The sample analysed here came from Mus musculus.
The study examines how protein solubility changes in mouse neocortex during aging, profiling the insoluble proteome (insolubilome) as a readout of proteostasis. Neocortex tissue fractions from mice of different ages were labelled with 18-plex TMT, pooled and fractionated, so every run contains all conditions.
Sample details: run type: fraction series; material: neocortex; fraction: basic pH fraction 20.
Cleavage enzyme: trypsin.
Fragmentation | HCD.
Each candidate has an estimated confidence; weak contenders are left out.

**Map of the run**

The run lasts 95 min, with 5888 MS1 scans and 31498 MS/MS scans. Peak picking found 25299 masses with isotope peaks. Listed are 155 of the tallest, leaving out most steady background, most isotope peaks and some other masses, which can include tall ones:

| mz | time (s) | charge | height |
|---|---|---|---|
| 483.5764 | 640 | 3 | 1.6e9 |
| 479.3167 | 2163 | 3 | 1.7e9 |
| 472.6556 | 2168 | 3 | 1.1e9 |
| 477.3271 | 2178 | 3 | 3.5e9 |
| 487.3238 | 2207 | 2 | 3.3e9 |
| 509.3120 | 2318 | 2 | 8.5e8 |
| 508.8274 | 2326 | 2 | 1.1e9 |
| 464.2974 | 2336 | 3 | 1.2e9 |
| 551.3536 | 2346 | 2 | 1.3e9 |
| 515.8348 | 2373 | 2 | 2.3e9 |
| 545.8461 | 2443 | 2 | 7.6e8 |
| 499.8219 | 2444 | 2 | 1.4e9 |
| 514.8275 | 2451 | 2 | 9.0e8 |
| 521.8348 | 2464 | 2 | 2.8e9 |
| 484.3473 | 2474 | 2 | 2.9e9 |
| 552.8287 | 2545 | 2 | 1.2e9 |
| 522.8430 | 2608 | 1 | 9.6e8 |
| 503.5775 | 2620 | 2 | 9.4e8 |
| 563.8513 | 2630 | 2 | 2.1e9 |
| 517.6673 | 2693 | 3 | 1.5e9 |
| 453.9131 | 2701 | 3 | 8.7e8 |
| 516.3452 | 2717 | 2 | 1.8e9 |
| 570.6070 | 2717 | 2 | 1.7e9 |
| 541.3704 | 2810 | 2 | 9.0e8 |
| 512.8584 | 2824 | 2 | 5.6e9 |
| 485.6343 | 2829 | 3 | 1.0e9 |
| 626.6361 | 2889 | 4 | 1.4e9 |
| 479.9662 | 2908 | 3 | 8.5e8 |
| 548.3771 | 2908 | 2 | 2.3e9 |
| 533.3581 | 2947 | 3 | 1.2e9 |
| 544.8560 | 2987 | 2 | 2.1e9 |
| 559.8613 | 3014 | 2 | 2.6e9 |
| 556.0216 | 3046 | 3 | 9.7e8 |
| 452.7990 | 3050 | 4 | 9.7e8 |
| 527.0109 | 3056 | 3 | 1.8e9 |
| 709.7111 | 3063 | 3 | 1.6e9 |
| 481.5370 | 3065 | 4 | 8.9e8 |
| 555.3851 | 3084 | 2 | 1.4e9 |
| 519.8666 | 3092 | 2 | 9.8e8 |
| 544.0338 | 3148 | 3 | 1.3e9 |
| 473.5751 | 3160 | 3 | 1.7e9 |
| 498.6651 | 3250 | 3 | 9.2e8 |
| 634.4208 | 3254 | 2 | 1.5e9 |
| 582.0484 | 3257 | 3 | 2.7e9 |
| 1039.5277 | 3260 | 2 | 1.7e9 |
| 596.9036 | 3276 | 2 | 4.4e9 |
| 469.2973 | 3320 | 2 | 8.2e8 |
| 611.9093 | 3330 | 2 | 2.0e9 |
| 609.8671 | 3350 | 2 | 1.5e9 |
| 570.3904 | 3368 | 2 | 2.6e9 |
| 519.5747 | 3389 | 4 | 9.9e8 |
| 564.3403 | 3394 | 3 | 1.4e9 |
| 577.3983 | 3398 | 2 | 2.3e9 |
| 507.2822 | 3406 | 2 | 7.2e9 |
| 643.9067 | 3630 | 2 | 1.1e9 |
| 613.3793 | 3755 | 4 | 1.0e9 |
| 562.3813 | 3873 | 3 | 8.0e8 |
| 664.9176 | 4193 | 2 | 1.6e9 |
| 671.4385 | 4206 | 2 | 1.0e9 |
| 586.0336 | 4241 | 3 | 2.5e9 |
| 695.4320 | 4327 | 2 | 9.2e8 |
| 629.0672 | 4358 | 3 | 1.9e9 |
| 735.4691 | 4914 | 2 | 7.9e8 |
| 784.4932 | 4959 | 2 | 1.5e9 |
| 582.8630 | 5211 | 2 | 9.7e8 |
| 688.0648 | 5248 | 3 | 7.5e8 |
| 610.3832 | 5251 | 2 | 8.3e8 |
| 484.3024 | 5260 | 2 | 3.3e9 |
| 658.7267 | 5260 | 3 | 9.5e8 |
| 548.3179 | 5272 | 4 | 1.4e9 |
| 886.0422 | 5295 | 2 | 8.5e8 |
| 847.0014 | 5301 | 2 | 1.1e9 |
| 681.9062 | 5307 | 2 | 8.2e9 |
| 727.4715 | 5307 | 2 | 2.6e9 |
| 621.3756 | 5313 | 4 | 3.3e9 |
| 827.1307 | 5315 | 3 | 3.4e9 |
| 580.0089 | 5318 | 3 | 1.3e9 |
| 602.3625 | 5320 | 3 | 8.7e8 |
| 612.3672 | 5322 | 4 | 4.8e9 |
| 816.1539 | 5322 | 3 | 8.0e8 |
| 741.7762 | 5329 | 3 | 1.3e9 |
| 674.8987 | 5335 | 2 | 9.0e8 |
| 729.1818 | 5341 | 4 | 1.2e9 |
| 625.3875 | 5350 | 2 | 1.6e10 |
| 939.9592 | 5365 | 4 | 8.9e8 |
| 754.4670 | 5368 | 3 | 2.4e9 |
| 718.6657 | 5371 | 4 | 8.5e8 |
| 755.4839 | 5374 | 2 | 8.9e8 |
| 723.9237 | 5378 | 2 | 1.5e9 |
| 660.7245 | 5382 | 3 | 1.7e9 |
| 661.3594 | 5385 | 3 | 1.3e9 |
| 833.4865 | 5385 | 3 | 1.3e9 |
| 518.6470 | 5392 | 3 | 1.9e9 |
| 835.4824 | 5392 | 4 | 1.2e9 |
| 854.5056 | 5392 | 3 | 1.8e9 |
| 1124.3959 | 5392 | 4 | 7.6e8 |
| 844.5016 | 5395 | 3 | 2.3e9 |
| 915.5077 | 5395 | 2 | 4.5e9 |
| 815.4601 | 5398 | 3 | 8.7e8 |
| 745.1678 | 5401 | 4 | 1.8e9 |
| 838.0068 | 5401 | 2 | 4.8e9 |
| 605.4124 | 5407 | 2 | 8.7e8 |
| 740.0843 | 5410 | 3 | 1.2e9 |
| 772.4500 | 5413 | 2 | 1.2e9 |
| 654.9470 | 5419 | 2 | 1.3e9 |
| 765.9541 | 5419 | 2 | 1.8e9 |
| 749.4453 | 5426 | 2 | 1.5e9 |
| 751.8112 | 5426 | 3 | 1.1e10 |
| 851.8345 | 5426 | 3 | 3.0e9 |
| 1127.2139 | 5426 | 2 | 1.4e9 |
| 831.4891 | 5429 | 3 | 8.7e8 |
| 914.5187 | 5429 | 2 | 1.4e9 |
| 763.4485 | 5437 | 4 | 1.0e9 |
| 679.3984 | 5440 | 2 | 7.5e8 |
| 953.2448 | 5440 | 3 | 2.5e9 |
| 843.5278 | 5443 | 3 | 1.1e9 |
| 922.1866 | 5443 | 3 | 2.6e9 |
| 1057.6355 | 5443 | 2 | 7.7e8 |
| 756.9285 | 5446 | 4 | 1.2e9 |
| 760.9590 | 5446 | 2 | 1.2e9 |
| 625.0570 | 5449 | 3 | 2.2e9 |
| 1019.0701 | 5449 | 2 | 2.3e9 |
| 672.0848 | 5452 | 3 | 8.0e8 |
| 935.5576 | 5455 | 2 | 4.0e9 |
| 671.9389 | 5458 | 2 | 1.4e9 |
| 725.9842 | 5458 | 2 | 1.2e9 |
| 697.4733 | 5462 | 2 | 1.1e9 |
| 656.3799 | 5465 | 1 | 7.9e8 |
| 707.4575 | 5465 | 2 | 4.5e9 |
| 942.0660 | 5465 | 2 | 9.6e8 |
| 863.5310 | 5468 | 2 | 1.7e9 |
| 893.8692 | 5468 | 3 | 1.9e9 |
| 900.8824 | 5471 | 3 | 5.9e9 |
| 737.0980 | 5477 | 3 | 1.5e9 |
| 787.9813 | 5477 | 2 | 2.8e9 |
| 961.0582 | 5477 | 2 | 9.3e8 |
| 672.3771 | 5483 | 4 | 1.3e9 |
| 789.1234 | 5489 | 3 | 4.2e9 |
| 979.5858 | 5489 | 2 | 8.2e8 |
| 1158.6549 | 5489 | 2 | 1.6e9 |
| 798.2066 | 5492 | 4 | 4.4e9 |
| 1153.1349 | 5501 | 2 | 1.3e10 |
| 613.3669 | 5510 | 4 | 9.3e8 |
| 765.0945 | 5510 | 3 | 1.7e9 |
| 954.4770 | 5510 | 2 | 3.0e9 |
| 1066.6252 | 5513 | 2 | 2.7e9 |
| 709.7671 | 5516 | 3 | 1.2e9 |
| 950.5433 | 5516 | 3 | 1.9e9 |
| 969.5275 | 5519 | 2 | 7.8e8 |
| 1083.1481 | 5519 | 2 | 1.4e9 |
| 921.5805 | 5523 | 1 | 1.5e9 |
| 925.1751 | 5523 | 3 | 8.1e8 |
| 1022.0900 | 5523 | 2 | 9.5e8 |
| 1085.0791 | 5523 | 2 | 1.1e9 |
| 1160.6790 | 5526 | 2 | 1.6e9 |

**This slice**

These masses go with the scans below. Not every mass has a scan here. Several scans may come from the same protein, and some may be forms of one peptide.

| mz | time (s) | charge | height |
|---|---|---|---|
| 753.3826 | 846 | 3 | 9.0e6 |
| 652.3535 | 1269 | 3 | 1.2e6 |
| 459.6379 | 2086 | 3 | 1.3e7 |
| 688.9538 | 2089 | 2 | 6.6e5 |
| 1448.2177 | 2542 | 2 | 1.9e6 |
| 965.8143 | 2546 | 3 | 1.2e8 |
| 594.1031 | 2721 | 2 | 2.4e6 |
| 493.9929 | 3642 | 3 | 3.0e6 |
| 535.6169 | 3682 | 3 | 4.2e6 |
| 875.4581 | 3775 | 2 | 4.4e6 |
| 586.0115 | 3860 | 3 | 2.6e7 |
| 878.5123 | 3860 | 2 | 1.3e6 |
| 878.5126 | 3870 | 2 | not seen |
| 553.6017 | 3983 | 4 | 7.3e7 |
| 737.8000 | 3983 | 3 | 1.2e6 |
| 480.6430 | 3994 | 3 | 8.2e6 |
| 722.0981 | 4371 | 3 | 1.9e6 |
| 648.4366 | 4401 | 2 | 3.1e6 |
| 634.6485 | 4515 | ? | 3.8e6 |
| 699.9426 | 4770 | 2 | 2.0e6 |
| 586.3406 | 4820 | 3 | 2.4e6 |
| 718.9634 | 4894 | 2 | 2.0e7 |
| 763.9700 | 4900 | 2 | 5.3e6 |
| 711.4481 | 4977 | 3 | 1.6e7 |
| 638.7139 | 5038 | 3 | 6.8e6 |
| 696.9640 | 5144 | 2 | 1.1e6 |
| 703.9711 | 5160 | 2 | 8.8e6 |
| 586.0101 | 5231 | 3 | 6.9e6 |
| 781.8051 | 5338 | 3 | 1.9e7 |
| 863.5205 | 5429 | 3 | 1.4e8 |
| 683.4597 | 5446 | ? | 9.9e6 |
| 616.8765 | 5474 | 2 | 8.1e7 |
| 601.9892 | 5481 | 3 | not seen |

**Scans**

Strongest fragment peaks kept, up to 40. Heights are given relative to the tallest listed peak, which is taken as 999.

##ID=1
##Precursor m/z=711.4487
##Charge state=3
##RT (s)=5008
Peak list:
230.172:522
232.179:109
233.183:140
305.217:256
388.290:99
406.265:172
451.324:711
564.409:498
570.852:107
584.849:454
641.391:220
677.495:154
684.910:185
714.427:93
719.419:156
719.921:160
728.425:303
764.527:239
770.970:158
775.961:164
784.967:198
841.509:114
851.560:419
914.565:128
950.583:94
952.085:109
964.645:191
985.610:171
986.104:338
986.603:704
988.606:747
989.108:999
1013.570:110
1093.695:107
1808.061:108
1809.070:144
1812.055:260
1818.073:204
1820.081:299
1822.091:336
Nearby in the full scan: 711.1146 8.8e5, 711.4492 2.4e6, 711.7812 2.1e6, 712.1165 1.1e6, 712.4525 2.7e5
Top candidate: [+304.2071]-TSNK[+304.2071]EISSILK[+304.2071]
ID confidence: 0.99
Fragment annotation:
- tag ion, 305.22
- b1, 406.27
- y1, 451.32
- y2, 564.41
- b5++, 584.85
- b6++, 641.39
- y3, 677.50
- b7++, 684.91
- b8-H2O++, 719.42
- b8-H2O++ M+1, 719.92
- b8++, 728.43
- y4, 764.53
- b9-H2O++, 775.96
- b9++, 784.97
- b10++, 841.51
- y5, 851.56
- y6, 964.65
- y7, 1093.70

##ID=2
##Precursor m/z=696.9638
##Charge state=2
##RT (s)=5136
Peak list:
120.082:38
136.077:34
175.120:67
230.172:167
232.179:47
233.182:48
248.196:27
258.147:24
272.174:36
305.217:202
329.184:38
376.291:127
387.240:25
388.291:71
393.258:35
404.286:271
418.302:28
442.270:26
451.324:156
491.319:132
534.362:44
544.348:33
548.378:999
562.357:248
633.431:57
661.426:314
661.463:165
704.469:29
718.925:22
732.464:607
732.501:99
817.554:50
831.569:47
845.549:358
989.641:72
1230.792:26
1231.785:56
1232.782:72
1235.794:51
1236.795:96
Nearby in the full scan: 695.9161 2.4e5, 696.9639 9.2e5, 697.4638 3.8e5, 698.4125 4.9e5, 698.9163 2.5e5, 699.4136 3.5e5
Top candidate: [+304.2071]-VSAVALPK[+304.2071]
ID confidence: 0.99
Fragment annotation:
- internal-SAV, 258.15
- tag ion, 305.22
- internal-SAVA, 329.18
- a1, 376.29
- b1, 404.29
- y1, 451.32
- b2, 491.32
- a3, 534.36
- b3-H2O, 544.35
- y2, 548.38
- b3, 562.36
- a4, 633.43
- b4, 661.43
- y3, 661.46
- a5, 704.47
- b5, 732.46
- y4, 732.50
- a6, 817.55
- y5, 831.57
- b6, 845.55
- y7, 989.64

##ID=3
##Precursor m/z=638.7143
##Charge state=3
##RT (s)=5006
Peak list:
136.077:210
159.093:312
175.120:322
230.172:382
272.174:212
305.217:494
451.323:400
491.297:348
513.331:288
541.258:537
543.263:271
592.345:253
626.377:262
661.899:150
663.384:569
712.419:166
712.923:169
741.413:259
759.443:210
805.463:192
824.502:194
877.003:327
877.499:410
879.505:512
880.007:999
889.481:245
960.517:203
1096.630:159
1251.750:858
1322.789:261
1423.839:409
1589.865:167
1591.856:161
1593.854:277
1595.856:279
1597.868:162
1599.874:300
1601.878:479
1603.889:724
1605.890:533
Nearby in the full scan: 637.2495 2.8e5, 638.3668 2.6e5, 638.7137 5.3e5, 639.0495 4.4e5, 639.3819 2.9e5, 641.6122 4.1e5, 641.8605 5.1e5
Top candidate: [+304.2071]-WTAPEAIAYRK[+304.2071]
ID confidence: 0.99
Fragment annotation:
- imm. Y, 136.08
- imm. W, 159.09
- tag ion, 305.22
- y1, 451.32
- b1, 491.30
- y6++, 513.33
- b2, 592.35
- y8++, 626.38
- y9++, 661.90
- b3, 663.38
- y10++, 712.42
- y10++ M+1, 712.92
- y4-NH3, 824.50
- b5, 889.48
- b6, 960.52
- y8, 1251.75
- y9, 1322.79
- y10, 1423.84

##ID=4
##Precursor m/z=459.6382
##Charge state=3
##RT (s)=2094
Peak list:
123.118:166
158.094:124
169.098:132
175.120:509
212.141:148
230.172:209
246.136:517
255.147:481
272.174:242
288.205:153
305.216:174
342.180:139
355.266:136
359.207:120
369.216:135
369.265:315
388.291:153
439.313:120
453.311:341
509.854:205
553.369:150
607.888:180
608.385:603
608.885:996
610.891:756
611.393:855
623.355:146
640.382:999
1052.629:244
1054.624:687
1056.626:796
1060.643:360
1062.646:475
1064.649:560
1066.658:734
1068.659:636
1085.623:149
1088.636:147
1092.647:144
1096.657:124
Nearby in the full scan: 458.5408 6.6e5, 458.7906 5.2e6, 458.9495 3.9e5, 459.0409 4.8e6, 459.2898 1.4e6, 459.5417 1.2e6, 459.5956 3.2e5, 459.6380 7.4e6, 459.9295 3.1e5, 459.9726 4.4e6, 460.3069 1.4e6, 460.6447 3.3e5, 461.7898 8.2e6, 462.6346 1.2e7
Top candidate: [+304.2071]-K[+304.2071]PALSPR
ID confidence: 0.98
Fragment annotation:
- y1-NH3, 158.09
- y1, 175.12
- y2-NH3, 255.15
- y2, 272.17
- tag ion, 305.22
- y3-NH3, 342.18
- y3, 359.21
- internal-PALS, 369.22
- b1++, 369.27
- b3++, 453.31
- b4++, 509.85
- b5++, 553.37
- y6-NH3, 623.36
- y6, 640.38

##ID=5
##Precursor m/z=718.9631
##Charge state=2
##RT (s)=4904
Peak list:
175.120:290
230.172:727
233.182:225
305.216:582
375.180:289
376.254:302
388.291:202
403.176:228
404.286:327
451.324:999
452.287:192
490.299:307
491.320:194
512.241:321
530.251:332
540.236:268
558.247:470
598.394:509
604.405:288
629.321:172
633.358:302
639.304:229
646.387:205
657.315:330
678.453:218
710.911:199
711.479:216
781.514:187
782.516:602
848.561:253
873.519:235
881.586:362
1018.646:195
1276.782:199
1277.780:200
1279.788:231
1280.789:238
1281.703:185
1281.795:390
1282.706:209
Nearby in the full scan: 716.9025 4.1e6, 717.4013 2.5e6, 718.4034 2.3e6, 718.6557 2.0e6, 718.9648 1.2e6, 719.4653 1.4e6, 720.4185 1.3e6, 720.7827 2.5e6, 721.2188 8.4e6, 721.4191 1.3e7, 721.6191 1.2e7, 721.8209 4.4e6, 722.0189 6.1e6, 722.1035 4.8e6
Top candidate: [+304.2071]-ANVGLNLK[+304.2071]
ID confidence: 0.99
Fragment annotation:
- tag ion, 305.22
- b1, 376.25
- y1, 451.32
- b2, 490.30
- b4, 646.39
- y3, 678.45
- y5, 848.56
- b6, 873.52

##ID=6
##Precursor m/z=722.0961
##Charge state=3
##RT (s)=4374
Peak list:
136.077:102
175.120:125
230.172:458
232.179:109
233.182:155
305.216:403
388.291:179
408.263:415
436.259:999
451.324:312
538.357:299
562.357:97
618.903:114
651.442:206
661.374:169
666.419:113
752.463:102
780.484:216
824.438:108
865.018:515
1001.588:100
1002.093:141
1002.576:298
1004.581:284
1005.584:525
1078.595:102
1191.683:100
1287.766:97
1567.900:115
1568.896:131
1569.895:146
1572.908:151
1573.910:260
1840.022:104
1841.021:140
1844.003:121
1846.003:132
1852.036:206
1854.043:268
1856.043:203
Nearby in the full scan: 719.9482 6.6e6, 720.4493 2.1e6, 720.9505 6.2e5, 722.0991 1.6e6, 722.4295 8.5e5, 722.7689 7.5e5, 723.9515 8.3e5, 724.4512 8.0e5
Top candidate: [+304.2071]-MPQYQK[+304.2071]ELSK[+304.2071]
ID confidence: 0.99
Fragment annotation:
- imm. Y, 136.08
- tag ion, 305.22
- a1, 408.26
- b1, 436.26
- y1, 451.32
- y2, 538.36
- y3, 651.44
- b3, 661.37
- y7++, 752.46
- y4, 780.48
- b4, 824.44
- y9++, 865.02
- internal-PQYQK[+304.2071]E, 1078.60

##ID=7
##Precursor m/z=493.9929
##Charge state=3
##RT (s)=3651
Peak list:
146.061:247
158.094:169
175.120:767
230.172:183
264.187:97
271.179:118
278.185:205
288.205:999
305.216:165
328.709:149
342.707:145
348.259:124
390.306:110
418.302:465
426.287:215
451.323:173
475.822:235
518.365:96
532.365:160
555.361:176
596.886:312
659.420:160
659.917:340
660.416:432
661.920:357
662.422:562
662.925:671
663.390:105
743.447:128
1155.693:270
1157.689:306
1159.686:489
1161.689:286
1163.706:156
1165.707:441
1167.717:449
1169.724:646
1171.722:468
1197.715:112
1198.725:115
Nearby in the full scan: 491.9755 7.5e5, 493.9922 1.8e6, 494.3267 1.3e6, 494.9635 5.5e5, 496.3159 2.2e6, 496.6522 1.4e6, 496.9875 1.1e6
Top candidate: [+304.2071]-K[+304.2071]NVLELR
ID confidence: 0.99
Fragment annotation:
- y1-NH3, 158.09
- y1, 175.12
- y2-NH3, 271.18
- y2, 288.21
- tag ion, 305.22
- b2++, 426.29
- b3++, 475.82
- b4++, 532.37
- b5++, 596.89
- y6, 743.45

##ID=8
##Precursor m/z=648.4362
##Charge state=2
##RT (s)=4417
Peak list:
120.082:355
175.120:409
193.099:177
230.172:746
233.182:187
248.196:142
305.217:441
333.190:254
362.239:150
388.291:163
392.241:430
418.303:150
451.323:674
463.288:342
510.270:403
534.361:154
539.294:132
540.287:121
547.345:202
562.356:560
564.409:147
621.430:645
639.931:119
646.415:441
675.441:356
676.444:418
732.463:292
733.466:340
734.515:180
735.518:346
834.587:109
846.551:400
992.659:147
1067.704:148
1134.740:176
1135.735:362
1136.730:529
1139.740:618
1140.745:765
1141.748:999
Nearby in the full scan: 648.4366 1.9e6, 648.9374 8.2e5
Top candidate: [+304.2071]-GTVIGIK[+304.2071]
ID confidence: 0.75
Other possibilities: [+304.2071]-GTVLGIK[+304.2071] (confidence 0.10)
These differ only by I and L, which have the same mass.
Fragment annotation for the leading candidate:
- tag ion, 305.22
- b1, 362.24
- y1, 451.32
- b2, 463.29
- a3, 534.36
- b3, 562.36
- y2, 564.41
- y3, 621.43
- b4, 675.44
- b5, 732.46
- y4, 734.52

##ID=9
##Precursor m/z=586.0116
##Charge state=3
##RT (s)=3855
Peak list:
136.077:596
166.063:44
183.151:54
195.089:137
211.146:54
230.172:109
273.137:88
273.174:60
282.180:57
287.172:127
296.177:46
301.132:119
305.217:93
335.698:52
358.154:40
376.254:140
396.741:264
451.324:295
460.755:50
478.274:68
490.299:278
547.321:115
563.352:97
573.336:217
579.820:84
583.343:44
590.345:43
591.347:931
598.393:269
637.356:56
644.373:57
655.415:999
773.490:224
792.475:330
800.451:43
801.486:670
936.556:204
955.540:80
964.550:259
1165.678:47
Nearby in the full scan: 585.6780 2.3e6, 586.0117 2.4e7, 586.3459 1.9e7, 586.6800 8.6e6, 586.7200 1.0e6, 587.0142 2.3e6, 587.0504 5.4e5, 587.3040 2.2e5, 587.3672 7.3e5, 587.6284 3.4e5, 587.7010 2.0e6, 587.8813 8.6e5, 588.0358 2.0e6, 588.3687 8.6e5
Top candidate: [+304.2071]-ANTPLYHGFK[+304.2071]
ID confidence: 0.99
Fragment annotation:
- imm. Y, 136.08
- internal-PL-CO, 183.15
- internal-HG, 195.09
- internal-PL, 211.15
- internal-YH-CO, 273.14
- internal-YH, 301.13
- tag ion, 305.22
- internal-YHG, 358.15
- b1, 376.25
- y4++, 396.74
- y1, 451.32
- y5++, 478.27
- b2, 490.30
- a3, 563.35
- b3-H2O, 573.34
- b8++, 579.82
- y7++, 583.34
- b3, 591.35
- y2, 598.39
- y3, 655.42
- a5, 773.49
- y4, 792.48
- b5, 801.49
- a6, 936.56
- y5, 955.54
- b6, 964.55
- y7, 1165.68

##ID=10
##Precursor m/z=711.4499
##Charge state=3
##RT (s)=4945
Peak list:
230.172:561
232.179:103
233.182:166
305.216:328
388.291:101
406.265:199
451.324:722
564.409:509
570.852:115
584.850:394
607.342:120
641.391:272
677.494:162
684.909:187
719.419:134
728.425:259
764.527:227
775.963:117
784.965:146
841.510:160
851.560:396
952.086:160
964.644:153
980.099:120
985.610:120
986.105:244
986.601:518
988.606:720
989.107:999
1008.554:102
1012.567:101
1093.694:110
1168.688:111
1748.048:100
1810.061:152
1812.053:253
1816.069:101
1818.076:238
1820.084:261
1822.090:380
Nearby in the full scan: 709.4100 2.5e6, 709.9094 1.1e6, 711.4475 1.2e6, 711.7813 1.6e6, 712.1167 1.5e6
Same precursor as scan 1. Shared peaks include that scan's b10++, y1, y2, y3, y4, y5, y6 and y7.
Top candidate: [+304.2071]-TSNK[+304.2071]EISSILK[+304.2071]
ID confidence: 0.99
Fragment annotation:
- tag ion, 305.22
- b1, 406.27
- y1, 451.32
- y2, 564.41
- b5++, 584.85
- b3, 607.34
- b6++, 641.39
- y3, 677.49
- b7++, 684.91
- b8-H2O++, 719.42
- b8++, 728.43
- y4, 764.53
- b9-H2O++, 775.96
- b9++, 784.97
- b10++, 841.51
- y5, 851.56
- y6, 964.64
- y7, 1093.69
- b5, 1168.69

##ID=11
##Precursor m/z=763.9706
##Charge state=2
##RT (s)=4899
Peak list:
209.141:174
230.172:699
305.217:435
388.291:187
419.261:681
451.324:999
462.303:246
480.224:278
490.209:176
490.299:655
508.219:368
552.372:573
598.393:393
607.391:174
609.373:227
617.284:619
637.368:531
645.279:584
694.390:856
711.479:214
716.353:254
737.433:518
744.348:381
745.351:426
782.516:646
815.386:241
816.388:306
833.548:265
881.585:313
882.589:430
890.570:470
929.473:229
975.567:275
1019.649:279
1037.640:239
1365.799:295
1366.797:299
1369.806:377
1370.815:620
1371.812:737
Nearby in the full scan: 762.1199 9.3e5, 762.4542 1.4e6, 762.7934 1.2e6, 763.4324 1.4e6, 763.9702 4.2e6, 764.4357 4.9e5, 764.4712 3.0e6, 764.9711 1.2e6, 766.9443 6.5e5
Top candidate: [+304.2071]-NAFGAPLTK[+304.2071]
ID confidence: 0.99
Fragment annotation:
- tag ion, 305.22
- b1, 419.26
- y1, 451.32
- a2, 462.30
- b2, 490.30
- y2, 552.37
- a3, 609.37
- b3, 637.37
- b4, 694.39
- y5, 833.55
- y6, 890.57
- b7, 975.57
- y7, 1037.64

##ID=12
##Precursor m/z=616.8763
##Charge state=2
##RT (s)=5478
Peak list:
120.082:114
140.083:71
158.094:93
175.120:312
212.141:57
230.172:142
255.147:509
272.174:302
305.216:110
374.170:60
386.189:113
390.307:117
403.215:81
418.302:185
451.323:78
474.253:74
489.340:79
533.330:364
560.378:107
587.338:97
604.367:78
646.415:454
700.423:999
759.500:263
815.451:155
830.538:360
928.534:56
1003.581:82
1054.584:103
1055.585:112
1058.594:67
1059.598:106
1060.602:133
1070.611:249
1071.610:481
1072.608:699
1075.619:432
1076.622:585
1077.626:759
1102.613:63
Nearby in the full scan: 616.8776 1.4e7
Top candidate: [+304.2071]-LDILAMPR
ID confidence: 0.99
Fragment annotation:
- y1-NH3, 158.09
- y1, 175.12
- y2-NH3, 255.15
- y2, 272.17
- tag ion, 305.22
- y3-NH3, 386.19
- a1, 390.31
- y3, 403.22
- b1, 418.30
- y4, 474.25
- b2, 533.33
- y5, 587.34
- b3, 646.42
- y6, 700.42
- b4, 759.50
- y7, 815.45
- b5, 830.54

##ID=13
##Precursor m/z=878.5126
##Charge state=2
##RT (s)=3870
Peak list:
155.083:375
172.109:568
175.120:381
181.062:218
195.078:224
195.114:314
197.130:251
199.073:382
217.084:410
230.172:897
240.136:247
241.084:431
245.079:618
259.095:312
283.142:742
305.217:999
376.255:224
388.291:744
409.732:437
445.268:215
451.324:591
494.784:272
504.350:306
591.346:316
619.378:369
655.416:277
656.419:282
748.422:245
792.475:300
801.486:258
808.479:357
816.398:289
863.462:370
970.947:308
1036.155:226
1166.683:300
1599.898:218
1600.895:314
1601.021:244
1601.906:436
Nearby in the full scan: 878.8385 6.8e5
The same neutral mass as scan 9, at another charge and at about the same time. The peaks in common include scan 9's b1, b3, b5, y1, y3 and y4.
Top candidate: [+304.2071]-ANTPLYHGFK[+304.2071]
ID confidence: 0.90
Fragment annotation:
- tag ion, 305.22
- b1, 376.26
- y1, 451.32
- b3, 591.35
- y3, 655.42
- y4, 792.48
- b5, 801.49

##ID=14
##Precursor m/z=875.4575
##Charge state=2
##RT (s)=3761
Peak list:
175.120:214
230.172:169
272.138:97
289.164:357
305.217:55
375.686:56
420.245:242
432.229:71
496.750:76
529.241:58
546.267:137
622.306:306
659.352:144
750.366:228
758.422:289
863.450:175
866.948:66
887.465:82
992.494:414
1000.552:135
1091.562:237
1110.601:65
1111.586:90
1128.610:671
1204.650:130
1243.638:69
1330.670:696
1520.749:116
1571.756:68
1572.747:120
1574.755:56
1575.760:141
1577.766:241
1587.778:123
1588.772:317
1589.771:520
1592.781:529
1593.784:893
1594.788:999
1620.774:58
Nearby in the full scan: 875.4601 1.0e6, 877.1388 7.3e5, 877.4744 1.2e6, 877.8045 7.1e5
Top candidate: [+304.2071]-DSDQLEVIQENR
ID confidence: 0.99
Fragment annotation:
- y1, 175.12
- y2-NH3, 272.14
- y2, 289.16
- tag ion, 305.22
- b1, 420.25
- y4-NH3, 529.24
- y4, 546.27
- b3, 622.31
- y5, 659.35
- b4, 750.37
- y6, 758.42
- b5, 863.45
- prec-NH3++, 866.95
- y7, 887.47
- b6, 992.49
- y8, 1000.55
- b7, 1091.56
- y9-H2O, 1110.60
- y9-NH3, 1111.59
- y9, 1128.61
- b8, 1204.65
- y10, 1243.64
- y11, 1330.67

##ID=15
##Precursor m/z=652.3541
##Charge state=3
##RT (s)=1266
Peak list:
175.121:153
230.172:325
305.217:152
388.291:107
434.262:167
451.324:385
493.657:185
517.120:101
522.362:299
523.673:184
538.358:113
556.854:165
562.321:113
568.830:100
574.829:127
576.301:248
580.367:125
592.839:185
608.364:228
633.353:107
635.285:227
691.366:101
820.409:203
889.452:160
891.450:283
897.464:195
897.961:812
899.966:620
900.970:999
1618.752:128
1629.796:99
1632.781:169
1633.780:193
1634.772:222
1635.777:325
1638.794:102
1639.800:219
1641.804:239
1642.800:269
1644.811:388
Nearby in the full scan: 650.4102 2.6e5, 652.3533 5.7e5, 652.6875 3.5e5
Top candidate: [+304.2071]-EQEEAERQAEK[+304.2071]
ID confidence: 0.90
Fragment annotation:
- tag ion, 305.22
- b1, 434.26
- y1, 451.32
- b2, 562.32
- y2, 580.37
- b3, 691.37
- b4, 820.41
- b5, 891.45

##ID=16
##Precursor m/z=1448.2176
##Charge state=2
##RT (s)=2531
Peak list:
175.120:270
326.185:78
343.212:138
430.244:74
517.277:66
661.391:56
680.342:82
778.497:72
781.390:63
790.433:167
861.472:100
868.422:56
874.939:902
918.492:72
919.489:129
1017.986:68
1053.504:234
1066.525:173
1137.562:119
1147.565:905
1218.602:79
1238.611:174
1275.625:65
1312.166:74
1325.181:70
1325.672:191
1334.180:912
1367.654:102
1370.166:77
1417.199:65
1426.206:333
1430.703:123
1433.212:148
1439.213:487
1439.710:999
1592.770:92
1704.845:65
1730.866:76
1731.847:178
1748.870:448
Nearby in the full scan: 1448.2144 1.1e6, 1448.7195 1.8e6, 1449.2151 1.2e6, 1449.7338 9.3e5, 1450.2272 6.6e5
Top candidate: [+42.0106]-ADK[+304.2071]EAGGGDAGPRETAPTSTYSSPAR
ID confidence: 0.99
Fragment annotation:
- y1, 175.12
- y3-NH3, 326.19
- y3, 343.21
- y4, 430.24
- y5, 517.28
- b3, 661.39
- y6, 680.34
- y7, 781.39
- b4, 790.43
- b5, 861.47
- y8, 868.42
- y17++, 874.94
- b6, 918.49
- y21++, 1017.99
- y22++, 1053.50
- y10, 1066.53
- y11, 1137.56
- b9, 1147.57
- b10, 1218.60
- y12, 1238.61
- b11, 1275.63
- y24-H2O++, 1325.18
- y24-NH3++, 1325.67
- y24++, 1334.18
- y13, 1367.65
- prec-H2O++, 1439.21
- prec-NH3++, 1439.71
- y17-H2O, 1730.87
- y17-NH3, 1731.85
- y17, 1748.87

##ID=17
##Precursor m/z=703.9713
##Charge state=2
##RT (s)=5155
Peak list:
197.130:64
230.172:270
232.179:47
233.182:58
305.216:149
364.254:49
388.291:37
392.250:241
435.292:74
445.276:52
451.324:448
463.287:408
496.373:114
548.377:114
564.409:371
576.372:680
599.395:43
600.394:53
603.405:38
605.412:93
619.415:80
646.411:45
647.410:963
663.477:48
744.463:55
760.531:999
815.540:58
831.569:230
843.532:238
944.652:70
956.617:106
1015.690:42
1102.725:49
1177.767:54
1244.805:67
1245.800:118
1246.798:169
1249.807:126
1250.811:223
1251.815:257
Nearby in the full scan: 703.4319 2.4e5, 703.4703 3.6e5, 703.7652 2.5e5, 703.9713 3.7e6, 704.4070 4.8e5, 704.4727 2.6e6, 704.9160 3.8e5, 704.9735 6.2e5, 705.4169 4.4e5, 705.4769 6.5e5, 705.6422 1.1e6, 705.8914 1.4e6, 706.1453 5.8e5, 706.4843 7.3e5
Top candidate: [+304.2071]-SALAPVIK[+304.2071]
ID confidence: 0.99
Fragment annotation:
- internal-PV, 197.13
- tag ion, 305.22
- a1, 364.25
- b1, 392.25
- a2, 435.29
- b2-H2O, 445.28
- y1, 451.32
- b2, 463.29
- a3, 548.38
- y2, 564.41
- b3, 576.37
- a4, 619.42
- b4, 647.41
- y3, 663.48
- b5, 744.46
- y4, 760.53
- a6, 815.54
- y5, 831.57
- b6, 843.53
- y6, 944.65
- b7, 956.62
- y7, 1015.69

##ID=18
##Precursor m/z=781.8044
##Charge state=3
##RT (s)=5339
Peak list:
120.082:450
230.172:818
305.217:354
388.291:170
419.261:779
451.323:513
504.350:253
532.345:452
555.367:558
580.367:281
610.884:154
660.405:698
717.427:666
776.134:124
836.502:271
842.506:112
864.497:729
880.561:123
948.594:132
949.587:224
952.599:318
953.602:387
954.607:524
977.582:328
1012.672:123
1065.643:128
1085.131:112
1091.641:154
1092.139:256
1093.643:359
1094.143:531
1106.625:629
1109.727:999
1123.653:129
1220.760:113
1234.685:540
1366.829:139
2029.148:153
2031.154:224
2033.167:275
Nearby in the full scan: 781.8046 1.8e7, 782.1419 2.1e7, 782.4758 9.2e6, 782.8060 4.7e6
Top candidate: [+304.2071]-NLQGFLEQPK[+304.2071]EK[+304.2071]
ID confidence: 0.99
Fragment annotation:
- imm. F, 120.08
- tag ion, 305.22
- b1, 419.26
- y1, 451.32
- a2, 504.35
- b2, 532.35
- y4++, 555.37
- y2, 580.37
- y5-NH3++, 610.88
- b3, 660.41
- b4, 717.43
- prec-NH3+++, 776.13
- a5, 836.50
- y9++, 842.51
- b5, 864.50
- a6, 949.59
- b6, 977.58
- y3, 1012.67
- b7, 1106.63
- y4, 1109.73
- y5-NH3, 1220.76
- b8, 1234.69
- y6, 1366.83

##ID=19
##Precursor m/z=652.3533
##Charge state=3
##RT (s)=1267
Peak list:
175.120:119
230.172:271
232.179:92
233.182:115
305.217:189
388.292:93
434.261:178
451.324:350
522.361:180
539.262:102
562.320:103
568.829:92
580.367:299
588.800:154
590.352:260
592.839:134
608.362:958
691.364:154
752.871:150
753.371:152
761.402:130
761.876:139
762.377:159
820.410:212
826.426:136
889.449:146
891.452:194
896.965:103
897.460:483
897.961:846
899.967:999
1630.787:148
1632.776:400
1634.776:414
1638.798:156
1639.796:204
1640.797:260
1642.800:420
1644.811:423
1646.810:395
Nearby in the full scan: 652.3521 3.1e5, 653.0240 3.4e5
Same precursor as scan 15 and at about the same time. Recurring here: scan 15's b1, b2, b3, b4, b5, y1 and y2.
Top candidate: [+304.2071]-EQEEAERQAEK[+304.2071]
ID confidence: 0.99
Fragment annotation:
- tag ion, 305.22
- b1, 434.26
- y1, 451.32
- b2, 562.32
- y2, 580.37
- b7++, 588.80
- b3, 691.36
- b10++, 752.87
- b10++ M+1, 753.37
- y10++, 761.40
- b4, 820.41
- b5, 891.45

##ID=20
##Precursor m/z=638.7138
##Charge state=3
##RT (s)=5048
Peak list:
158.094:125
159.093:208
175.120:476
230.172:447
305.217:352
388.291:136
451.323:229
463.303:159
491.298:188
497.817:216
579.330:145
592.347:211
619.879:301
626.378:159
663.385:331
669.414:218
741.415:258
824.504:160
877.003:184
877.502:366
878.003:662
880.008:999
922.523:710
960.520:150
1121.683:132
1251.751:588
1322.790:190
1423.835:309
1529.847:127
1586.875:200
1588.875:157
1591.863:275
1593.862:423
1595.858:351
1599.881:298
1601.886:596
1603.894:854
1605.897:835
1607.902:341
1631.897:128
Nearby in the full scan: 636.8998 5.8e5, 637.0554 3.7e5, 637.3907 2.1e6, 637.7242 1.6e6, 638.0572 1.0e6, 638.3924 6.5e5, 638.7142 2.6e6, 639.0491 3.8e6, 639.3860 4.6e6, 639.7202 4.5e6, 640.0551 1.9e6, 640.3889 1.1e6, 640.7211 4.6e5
Same precursor as scan 3. Recurring here: scan 3's b2, b3, b6, y1, y8, y8++, y9 and y10.
Top candidate: [+304.2071]-WTAPEAIAYRK[+304.2071]
ID confidence: 0.99
Fragment annotation:
- imm. W, 159.09
- tag ion, 305.22
- y1, 451.32
- a1, 463.30
- b1, 491.30
- b2, 592.35
- y8++, 626.38
- b3, 663.39
- y4-NH3, 824.50
- b6, 960.52
- y8, 1251.75
- y9, 1322.79
- y10, 1423.84

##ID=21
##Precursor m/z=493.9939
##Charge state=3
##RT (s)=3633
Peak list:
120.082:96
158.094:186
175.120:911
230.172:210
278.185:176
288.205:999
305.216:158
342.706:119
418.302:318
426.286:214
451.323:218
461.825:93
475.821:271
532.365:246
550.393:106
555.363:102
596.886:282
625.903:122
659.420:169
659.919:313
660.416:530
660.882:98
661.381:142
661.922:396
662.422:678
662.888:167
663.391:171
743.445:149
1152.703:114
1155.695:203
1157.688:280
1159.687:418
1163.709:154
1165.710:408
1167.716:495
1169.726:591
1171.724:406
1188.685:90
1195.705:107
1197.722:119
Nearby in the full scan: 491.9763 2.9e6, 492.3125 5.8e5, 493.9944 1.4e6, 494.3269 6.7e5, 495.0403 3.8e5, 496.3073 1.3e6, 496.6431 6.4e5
Same precursor as scan 7 and at about the same time. The peaks in common include that scan's b2++, b3++, b4++, b5++, y1, y2 and y6.
Top candidate: [+304.2071]-K[+304.2071]NVLELR
ID confidence: 0.99
Fragment annotation:
- y1-NH3, 158.09
- y1, 175.12
- y2, 288.21
- tag ion, 305.22
- b2++, 426.29
- b3++, 475.82
- b4++, 532.37
- b5++, 596.89
- y6, 743.45

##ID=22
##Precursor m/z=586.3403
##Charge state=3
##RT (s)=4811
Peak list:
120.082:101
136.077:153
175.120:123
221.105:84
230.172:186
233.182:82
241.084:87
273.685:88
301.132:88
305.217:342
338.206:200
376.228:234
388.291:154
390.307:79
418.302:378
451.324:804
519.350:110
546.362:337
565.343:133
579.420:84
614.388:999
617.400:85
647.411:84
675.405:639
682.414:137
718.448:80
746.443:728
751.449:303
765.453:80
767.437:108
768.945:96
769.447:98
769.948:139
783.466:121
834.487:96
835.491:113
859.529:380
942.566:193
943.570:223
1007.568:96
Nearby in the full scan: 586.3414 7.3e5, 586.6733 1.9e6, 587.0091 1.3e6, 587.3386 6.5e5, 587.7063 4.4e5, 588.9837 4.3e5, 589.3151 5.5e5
Top candidate: [+304.2071]-LQEALM[+15.9949]HYK[+304.2071]
ID confidence: 0.99
Fragment annotation:
- imm. Y, 136.08
- internal-HY, 301.13
- tag ion, 305.22
- y3++, 376.23
- a1, 390.31
- b1, 418.30
- y1, 451.32
- b2, 546.36
- y2, 614.39
- a3, 647.41
- b3, 675.41
- a4, 718.45
- b4, 746.44
- y3, 751.45
- y4-CH4SO, 834.49
- b5, 859.53
- b6-CH4SO, 942.57
- b6-CH4SO M+1, 943.57

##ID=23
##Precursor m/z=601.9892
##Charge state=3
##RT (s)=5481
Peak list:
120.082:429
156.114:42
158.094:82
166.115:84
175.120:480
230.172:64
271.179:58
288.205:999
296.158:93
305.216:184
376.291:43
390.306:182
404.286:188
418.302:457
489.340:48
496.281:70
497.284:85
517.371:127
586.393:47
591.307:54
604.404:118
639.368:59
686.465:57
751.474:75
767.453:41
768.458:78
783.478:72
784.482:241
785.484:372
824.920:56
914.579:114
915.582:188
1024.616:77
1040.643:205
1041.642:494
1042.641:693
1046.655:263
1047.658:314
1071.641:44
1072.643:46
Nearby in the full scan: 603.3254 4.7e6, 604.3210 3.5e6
Top candidate: [+304.2071]-VLSFFEADMERR
ID confidence: 0.99
Fragment annotation:
- imm. F, 120.08
- y1-NH3, 158.09
- y2++, 166.12
- y1, 175.12
- y4++, 296.16
- tag ion, 305.22
- a1, 376.29
- b1, 404.29
- b2, 517.37
- b3-H2O, 586.39
- y4, 591.31
- b3, 604.40
- b4, 751.47

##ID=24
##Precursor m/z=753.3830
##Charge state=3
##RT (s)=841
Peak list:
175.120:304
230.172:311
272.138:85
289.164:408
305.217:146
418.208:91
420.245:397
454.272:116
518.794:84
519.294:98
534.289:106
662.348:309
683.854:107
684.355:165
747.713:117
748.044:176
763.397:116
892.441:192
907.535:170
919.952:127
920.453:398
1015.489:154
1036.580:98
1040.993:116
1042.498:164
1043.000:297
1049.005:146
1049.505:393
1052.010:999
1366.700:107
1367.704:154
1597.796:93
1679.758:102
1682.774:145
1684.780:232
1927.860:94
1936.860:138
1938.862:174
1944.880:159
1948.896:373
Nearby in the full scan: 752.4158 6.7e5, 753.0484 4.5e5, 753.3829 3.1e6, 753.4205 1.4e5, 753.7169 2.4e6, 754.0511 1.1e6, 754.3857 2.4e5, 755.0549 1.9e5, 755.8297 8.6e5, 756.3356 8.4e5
Top candidate: [+304.2071]-DGGQTESNEEGK[+304.2071]ENR
ID confidence: 0.99
Fragment annotation:
- y1, 175.12
- y2-NH3, 272.14
- y2, 289.16
- tag ion, 305.22
- y3, 418.21
- b1, 420.25
- y5++, 454.27
- y6++, 518.79
- y6++ M+1, 519.29
- b3, 534.29
- b4, 662.35
- y9++, 683.85
- y9++ M+1, 684.36
- prec-NH3+++, 747.71
- prec-NH3+++ M+1, 748.04
- b5, 763.40
- b6, 892.44
- y5, 907.54
- y14++, 919.95
- y6, 1036.58
- y9, 1366.70
- y9 M+1, 1367.70

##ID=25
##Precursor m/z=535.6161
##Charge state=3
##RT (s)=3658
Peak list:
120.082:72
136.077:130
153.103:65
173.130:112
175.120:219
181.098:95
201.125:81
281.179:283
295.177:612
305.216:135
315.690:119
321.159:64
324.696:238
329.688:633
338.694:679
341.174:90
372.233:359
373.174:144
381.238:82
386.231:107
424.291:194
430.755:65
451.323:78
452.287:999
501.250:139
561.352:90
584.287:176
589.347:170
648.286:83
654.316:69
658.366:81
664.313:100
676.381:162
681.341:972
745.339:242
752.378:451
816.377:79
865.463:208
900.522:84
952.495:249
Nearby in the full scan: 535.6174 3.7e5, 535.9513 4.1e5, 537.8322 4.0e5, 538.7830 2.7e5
Top candidate: [+304.2071]-FHSLAPM[+15.9949]YYR
ID confidence: 0.99
Fragment annotation:
- imm. F, 120.08
- imm. Y, 136.08
- internal-SL-CO, 173.13
- y1, 175.12
- internal-SL, 201.13
- b2++, 295.18
- tag ion, 305.22
- y2-NH3, 321.16
- b3-H2O++, 329.69
- b3++, 338.69
- y5-CH4SO++, 341.17
- y5++, 373.17
- b4-H2O++, 386.23
- a1, 424.29
- b5++, 430.76
- b1, 452.29
- y3, 501.25
- a2, 561.35
- y4-CH4SO, 584.29
- b2, 589.35
- y4, 648.29
- b3-H2O, 658.37
- b3, 676.38
- y5-CH4SO, 681.34
- y5, 745.34
- y6-CH4SO, 752.38
- y6, 816.38
- y7-CH4SO, 865.46
- y8-CH4SO, 952.50

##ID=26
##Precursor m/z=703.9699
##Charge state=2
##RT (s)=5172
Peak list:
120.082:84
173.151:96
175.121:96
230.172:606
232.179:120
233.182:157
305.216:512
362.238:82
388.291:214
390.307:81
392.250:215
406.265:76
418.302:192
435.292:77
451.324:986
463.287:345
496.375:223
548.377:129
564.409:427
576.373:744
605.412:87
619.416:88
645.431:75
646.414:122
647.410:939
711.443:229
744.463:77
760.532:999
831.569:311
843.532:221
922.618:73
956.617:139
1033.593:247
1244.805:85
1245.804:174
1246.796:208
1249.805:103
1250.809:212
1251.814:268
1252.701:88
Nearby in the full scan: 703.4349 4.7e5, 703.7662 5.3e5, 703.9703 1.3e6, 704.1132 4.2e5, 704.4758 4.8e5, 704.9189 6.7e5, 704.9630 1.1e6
The same precursor as scan 17 and at about the same time. The peaks in common include that scan's b4, b5, b6, b7, y1, y2, y4 and y5.
Top candidate: [+304.2071]-SALAPVIK[+304.2071]
ID confidence: 0.99
Fragment annotation:
- tag ion, 305.22
- b1, 392.25
- a2, 435.29
- y1, 451.32
- b2, 463.29
- a3, 548.38
- y2, 564.41
- b3, 576.37
- a4, 619.42
- b4, 647.41
- b5, 744.46
- y4, 760.53
- y5, 831.57
- b6, 843.53
- b7, 956.62

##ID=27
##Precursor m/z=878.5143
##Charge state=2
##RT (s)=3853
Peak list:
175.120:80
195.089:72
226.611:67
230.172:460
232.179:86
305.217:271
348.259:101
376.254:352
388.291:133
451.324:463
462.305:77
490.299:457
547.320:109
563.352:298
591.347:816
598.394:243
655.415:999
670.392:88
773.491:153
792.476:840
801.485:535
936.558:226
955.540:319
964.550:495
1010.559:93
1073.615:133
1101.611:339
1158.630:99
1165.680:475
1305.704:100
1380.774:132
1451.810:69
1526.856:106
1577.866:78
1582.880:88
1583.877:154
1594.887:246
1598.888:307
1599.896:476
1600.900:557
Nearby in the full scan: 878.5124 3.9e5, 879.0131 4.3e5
The same neutral mass as scan 9, at another charge and at about the same time. Shared peaks include that scan's b5, b6, y1, y2, y3, y4, y5 and y7.
Top candidate: [+304.2071]-ANTPLYHGFK[+304.2071]
ID confidence: 0.99
Fragment annotation:
- internal-HG, 195.09
- tag ion, 305.22
- a1, 348.26
- b1, 376.25
- y1, 451.32
- a2, 462.31
- b2, 490.30
- a3, 563.35
- b3, 591.35
- y2, 598.39
- y3, 655.42
- b4-H2O, 670.39
- a5, 773.49
- y4, 792.48
- b5, 801.49
- a6, 936.56
- y5, 955.54
- b6, 964.55
- a7, 1073.62
- b7, 1101.61
- b8, 1158.63
- y7, 1165.68
- b9, 1305.70
- y9, 1380.77

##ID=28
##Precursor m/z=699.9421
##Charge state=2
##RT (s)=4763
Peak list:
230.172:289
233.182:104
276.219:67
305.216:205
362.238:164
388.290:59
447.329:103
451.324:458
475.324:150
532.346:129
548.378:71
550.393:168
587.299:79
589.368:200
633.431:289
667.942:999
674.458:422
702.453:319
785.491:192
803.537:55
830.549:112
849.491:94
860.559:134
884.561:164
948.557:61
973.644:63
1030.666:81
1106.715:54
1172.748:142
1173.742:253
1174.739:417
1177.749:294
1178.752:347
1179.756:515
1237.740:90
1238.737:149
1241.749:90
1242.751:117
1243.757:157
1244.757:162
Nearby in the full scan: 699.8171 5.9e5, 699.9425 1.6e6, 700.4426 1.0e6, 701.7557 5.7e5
Top candidate: [+304.2071]-GLGGIM[+15.9949]VK[+304.2071]
ID confidence: 0.99
Fragment annotation:
- tag ion, 305.22
- b1, 362.24
- a2, 447.33
- y1, 451.32
- b2, 475.32
- b3, 532.35
- y2, 550.39
- b4, 589.37
- y3-CH4SO, 633.43
- prec-CH4SO++, 667.94
- a5, 674.46
- b5, 702.45
- b6-CH4SO, 785.49
- y5-CH4SO, 803.54
- b6, 849.49
- y6-CH4SO, 860.56
- b7-CH4SO, 884.56
- b7, 948.56
- y7-CH4SO, 973.64

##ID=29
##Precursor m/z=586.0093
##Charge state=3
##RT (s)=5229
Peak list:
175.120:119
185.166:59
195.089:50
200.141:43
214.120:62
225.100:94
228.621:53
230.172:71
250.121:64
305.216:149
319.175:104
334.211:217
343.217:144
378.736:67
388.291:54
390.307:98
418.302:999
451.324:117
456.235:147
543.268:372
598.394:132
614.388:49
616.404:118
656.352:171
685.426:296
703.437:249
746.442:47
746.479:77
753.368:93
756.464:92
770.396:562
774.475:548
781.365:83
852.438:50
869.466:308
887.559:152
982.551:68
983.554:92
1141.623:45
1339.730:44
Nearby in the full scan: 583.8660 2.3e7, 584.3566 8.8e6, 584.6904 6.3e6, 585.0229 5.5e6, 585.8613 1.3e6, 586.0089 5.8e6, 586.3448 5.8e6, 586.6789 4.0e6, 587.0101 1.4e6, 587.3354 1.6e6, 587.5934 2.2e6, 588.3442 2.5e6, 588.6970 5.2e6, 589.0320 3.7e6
Top candidate: [+304.2071]-LPTSALVNLSHGSR
ID confidence: 0.99
Fragment annotation:
- y1, 175.12
- internal-HG, 195.09
- internal-VN, 214.12
- internal-SH, 225.10
- y4++, 228.62
- tag ion, 305.22
- y3, 319.18
- a1, 390.31
- b1, 418.30
- y4, 456.24
- y5, 543.27
- b3-H2O, 598.39
- b3, 616.40
- y6, 656.35
- b4-H2O, 685.43
- b4, 703.44
- a5, 746.48
- y7-NH3, 753.37
- b5-H2O, 756.46
- y7, 770.40
- b5, 774.48
- y8-NH3, 852.44
- y8, 869.47
- b6, 887.56
- y9, 982.55

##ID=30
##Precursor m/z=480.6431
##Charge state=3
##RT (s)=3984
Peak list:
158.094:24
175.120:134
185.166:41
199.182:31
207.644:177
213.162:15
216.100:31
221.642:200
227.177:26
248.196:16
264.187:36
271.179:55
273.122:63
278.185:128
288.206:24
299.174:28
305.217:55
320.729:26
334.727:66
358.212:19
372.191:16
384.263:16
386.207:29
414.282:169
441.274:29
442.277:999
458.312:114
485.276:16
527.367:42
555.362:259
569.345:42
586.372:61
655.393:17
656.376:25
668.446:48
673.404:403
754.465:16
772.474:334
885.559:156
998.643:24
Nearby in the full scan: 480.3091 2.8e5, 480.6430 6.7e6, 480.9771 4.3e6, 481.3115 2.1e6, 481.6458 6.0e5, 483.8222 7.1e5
Top candidate: [+304.2071]-HILVSQGLIR
ID confidence: 0.99
Fragment annotation:
- y1-NH3, 158.09
- y1, 175.12
- internal-LV-CO, 185.17
- internal-IL-CO, 199.18
- internal-LV, 213.16
- internal-SQ, 216.10
- b1++, 221.64
- internal-IL, 227.18
- y2-NH3, 271.18
- internal-SQG, 273.12
- b2++, 278.19
- y2, 288.21
- internal-QGL, 299.17
- tag ion, 305.22
- b3++, 334.73
- internal-VSQG, 372.19
- b4++, 384.26
- internal-SQGL, 386.21
- a1, 414.28
- b1, 442.28
- y4, 458.31
- a2, 527.37
- b2, 555.36
- y5-NH3, 569.35
- y5, 586.37
- y6-H2O, 655.39
- y6-NH3, 656.38
- b3, 668.45
- y6, 673.40
- y7-H2O, 754.47
- y7, 772.47
- y8, 885.56
- y9, 998.64

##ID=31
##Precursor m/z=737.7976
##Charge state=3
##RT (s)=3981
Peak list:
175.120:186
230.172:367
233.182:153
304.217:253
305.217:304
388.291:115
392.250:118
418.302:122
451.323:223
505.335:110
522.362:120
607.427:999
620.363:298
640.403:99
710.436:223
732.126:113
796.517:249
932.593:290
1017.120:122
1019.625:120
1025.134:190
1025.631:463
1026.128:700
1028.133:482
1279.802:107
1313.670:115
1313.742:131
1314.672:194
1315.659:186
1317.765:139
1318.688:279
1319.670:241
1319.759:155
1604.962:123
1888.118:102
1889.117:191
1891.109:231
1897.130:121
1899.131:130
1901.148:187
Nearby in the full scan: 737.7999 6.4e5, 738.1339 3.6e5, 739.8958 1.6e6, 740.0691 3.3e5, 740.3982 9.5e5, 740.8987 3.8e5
Top candidate: [+304.2071]-SIDLNK[+304.2071]PIDK[+304.2071]R
ID confidence: 0.99
Fragment annotation:
- y1, 175.12
- y2++, 304.22
- tag ion, 305.22
- b1, 392.25
- b2, 505.34
- y2, 607.43
- b3, 620.36
- b6++, 640.40
- prec-NH3+++, 732.13
- y8++, 796.52
- y5, 932.59
- b6, 1279.80
- b9, 1604.96

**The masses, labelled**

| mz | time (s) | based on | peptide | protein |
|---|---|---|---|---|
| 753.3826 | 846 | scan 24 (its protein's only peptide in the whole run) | [+304.2071]-DGGQTESNEEGK[+304.2071]ENR | Ubap2l (rests on one peptide) |
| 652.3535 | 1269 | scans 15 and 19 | [+304.2071]-EQEEAERQAEK[+304.2071] | Cracd |
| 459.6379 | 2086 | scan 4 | [+304.2071]-K[+304.2071]PALSPR | Cracd |
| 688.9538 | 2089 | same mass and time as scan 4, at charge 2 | [+304.2071]-K[+304.2071]PALSPR | Cracd |
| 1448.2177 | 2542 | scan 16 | [+42.0106]-ADK[+304.2071]EAGGGDAGPRETAPTSTYSSPAR | Hspa12a |
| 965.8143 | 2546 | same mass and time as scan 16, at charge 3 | [+42.0106]-ADK[+304.2071]EAGGGDAGPRETAPTSTYSSPAR | Hspa12a |
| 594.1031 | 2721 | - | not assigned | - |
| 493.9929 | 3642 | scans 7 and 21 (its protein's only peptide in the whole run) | [+304.2071]-K[+304.2071]NVLELR | Arhgap27 (rests on one peptide) |
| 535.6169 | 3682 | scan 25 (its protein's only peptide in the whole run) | [+304.2071]-FHSLAPM[+15.9949]YYR | Rab31 (rests on one peptide) |
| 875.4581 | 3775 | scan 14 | [+304.2071]-DSDQLEVIQENR | Ubr4 |
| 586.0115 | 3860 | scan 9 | [+304.2071]-ANTPLYHGFK[+304.2071] | Ubr4 |
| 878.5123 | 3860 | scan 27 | [+304.2071]-ANTPLYHGFK[+304.2071] | Ubr4 |
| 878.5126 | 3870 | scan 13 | [+304.2071]-ANTPLYHGFK[+304.2071] | Ubr4 |
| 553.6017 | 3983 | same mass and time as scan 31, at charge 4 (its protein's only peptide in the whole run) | [+304.2071]-SIDLNK[+304.2071]PIDK[+304.2071]R | Dmwd (rests on one peptide) |
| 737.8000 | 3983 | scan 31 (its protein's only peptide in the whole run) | [+304.2071]-SIDLNK[+304.2071]PIDK[+304.2071]R | Dmwd (rests on one peptide) |
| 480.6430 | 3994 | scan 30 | [+304.2071]-HILVSQGLIR | Ubr4 |
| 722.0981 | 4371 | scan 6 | [+304.2071]-MPQYQK[+304.2071]ELSK[+304.2071] | Stxbp1 |
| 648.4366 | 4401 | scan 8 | [+304.2071]-GTVIGIK[+304.2071] (I or L uncertain) | Xrn1 (or a close relative) |
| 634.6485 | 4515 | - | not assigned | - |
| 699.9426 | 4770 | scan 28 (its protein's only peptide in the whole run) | [+304.2071]-GLGGIM[+15.9949]VK[+304.2071] | Mta2 (rests on one peptide) |
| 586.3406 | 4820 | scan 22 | [+304.2071]-LQEALM[+15.9949]HYK[+304.2071] | Ogt |
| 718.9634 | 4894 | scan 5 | [+304.2071]-ANVGLNLK[+304.2071] | Xrn1 |
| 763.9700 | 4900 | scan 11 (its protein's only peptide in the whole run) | [+304.2071]-NAFGAPLTK[+304.2071] | Acads (rests on one peptide) |
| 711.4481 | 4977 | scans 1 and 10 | [+304.2071]-TSNK[+304.2071]EISSILK[+304.2071] | Cep170b |
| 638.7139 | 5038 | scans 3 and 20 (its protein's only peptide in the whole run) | [+304.2071]-WTAPEAIAYRK[+304.2071] | Epha4 (or a close relative) (rests on one peptide) |
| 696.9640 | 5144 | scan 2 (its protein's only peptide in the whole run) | [+304.2071]-VSAVALPK[+304.2071] | Med16 (rests on one peptide) |
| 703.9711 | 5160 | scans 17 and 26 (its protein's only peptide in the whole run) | [+304.2071]-SALAPVIK[+304.2071] | Ift81 (rests on one peptide) |
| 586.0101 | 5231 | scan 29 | [+304.2071]-LPTSALVNLSHGSR | Xrn1 |
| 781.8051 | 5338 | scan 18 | [+304.2071]-NLQGFLEQPK[+304.2071]EK[+304.2071] | Ubr4 |
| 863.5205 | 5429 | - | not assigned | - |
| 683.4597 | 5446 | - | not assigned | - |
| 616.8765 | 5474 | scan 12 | [+304.2071]-LDILAMPR | Cep170b |
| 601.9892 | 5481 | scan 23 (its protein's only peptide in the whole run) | [+304.2071]-VLSFFEADMERR | Kifbp (rests on one peptide) |

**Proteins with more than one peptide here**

- Scans 1, 10 and 12: 2 peptides of Centrosomal protein of 170 kDa protein B (Cep170b, Q80U49). These scans cover residues 1154-1161 and 1472-1482 of its 1574 residues.
- Scans 4, 15 and 19: 2 peptides of Capping protein-inhibiting regulator of actin dynamics (Cracd, Q5PR69). These scans cover residues 338-348 and 972-978 of its 1291 residues.
- Scans 5, 8 and 29: 3 peptides of 5'-3' exoribonuclease 1 (Xrn1, P97789). These scans cover residues 951-958, 1124-1130 and 1164-1177 of its 1719 residues. 1 of the peptides could also come from a close relative.
- Scans 9, 13, 14, 18, 27 and 30: 4 peptides of E3 ubiquitin-protein ligase UBR4 (Ubr4, A2AN08). These scans cover residues 903-912, 1477-1488, 3895-3904 and 5010-5021 of its 5180 residues.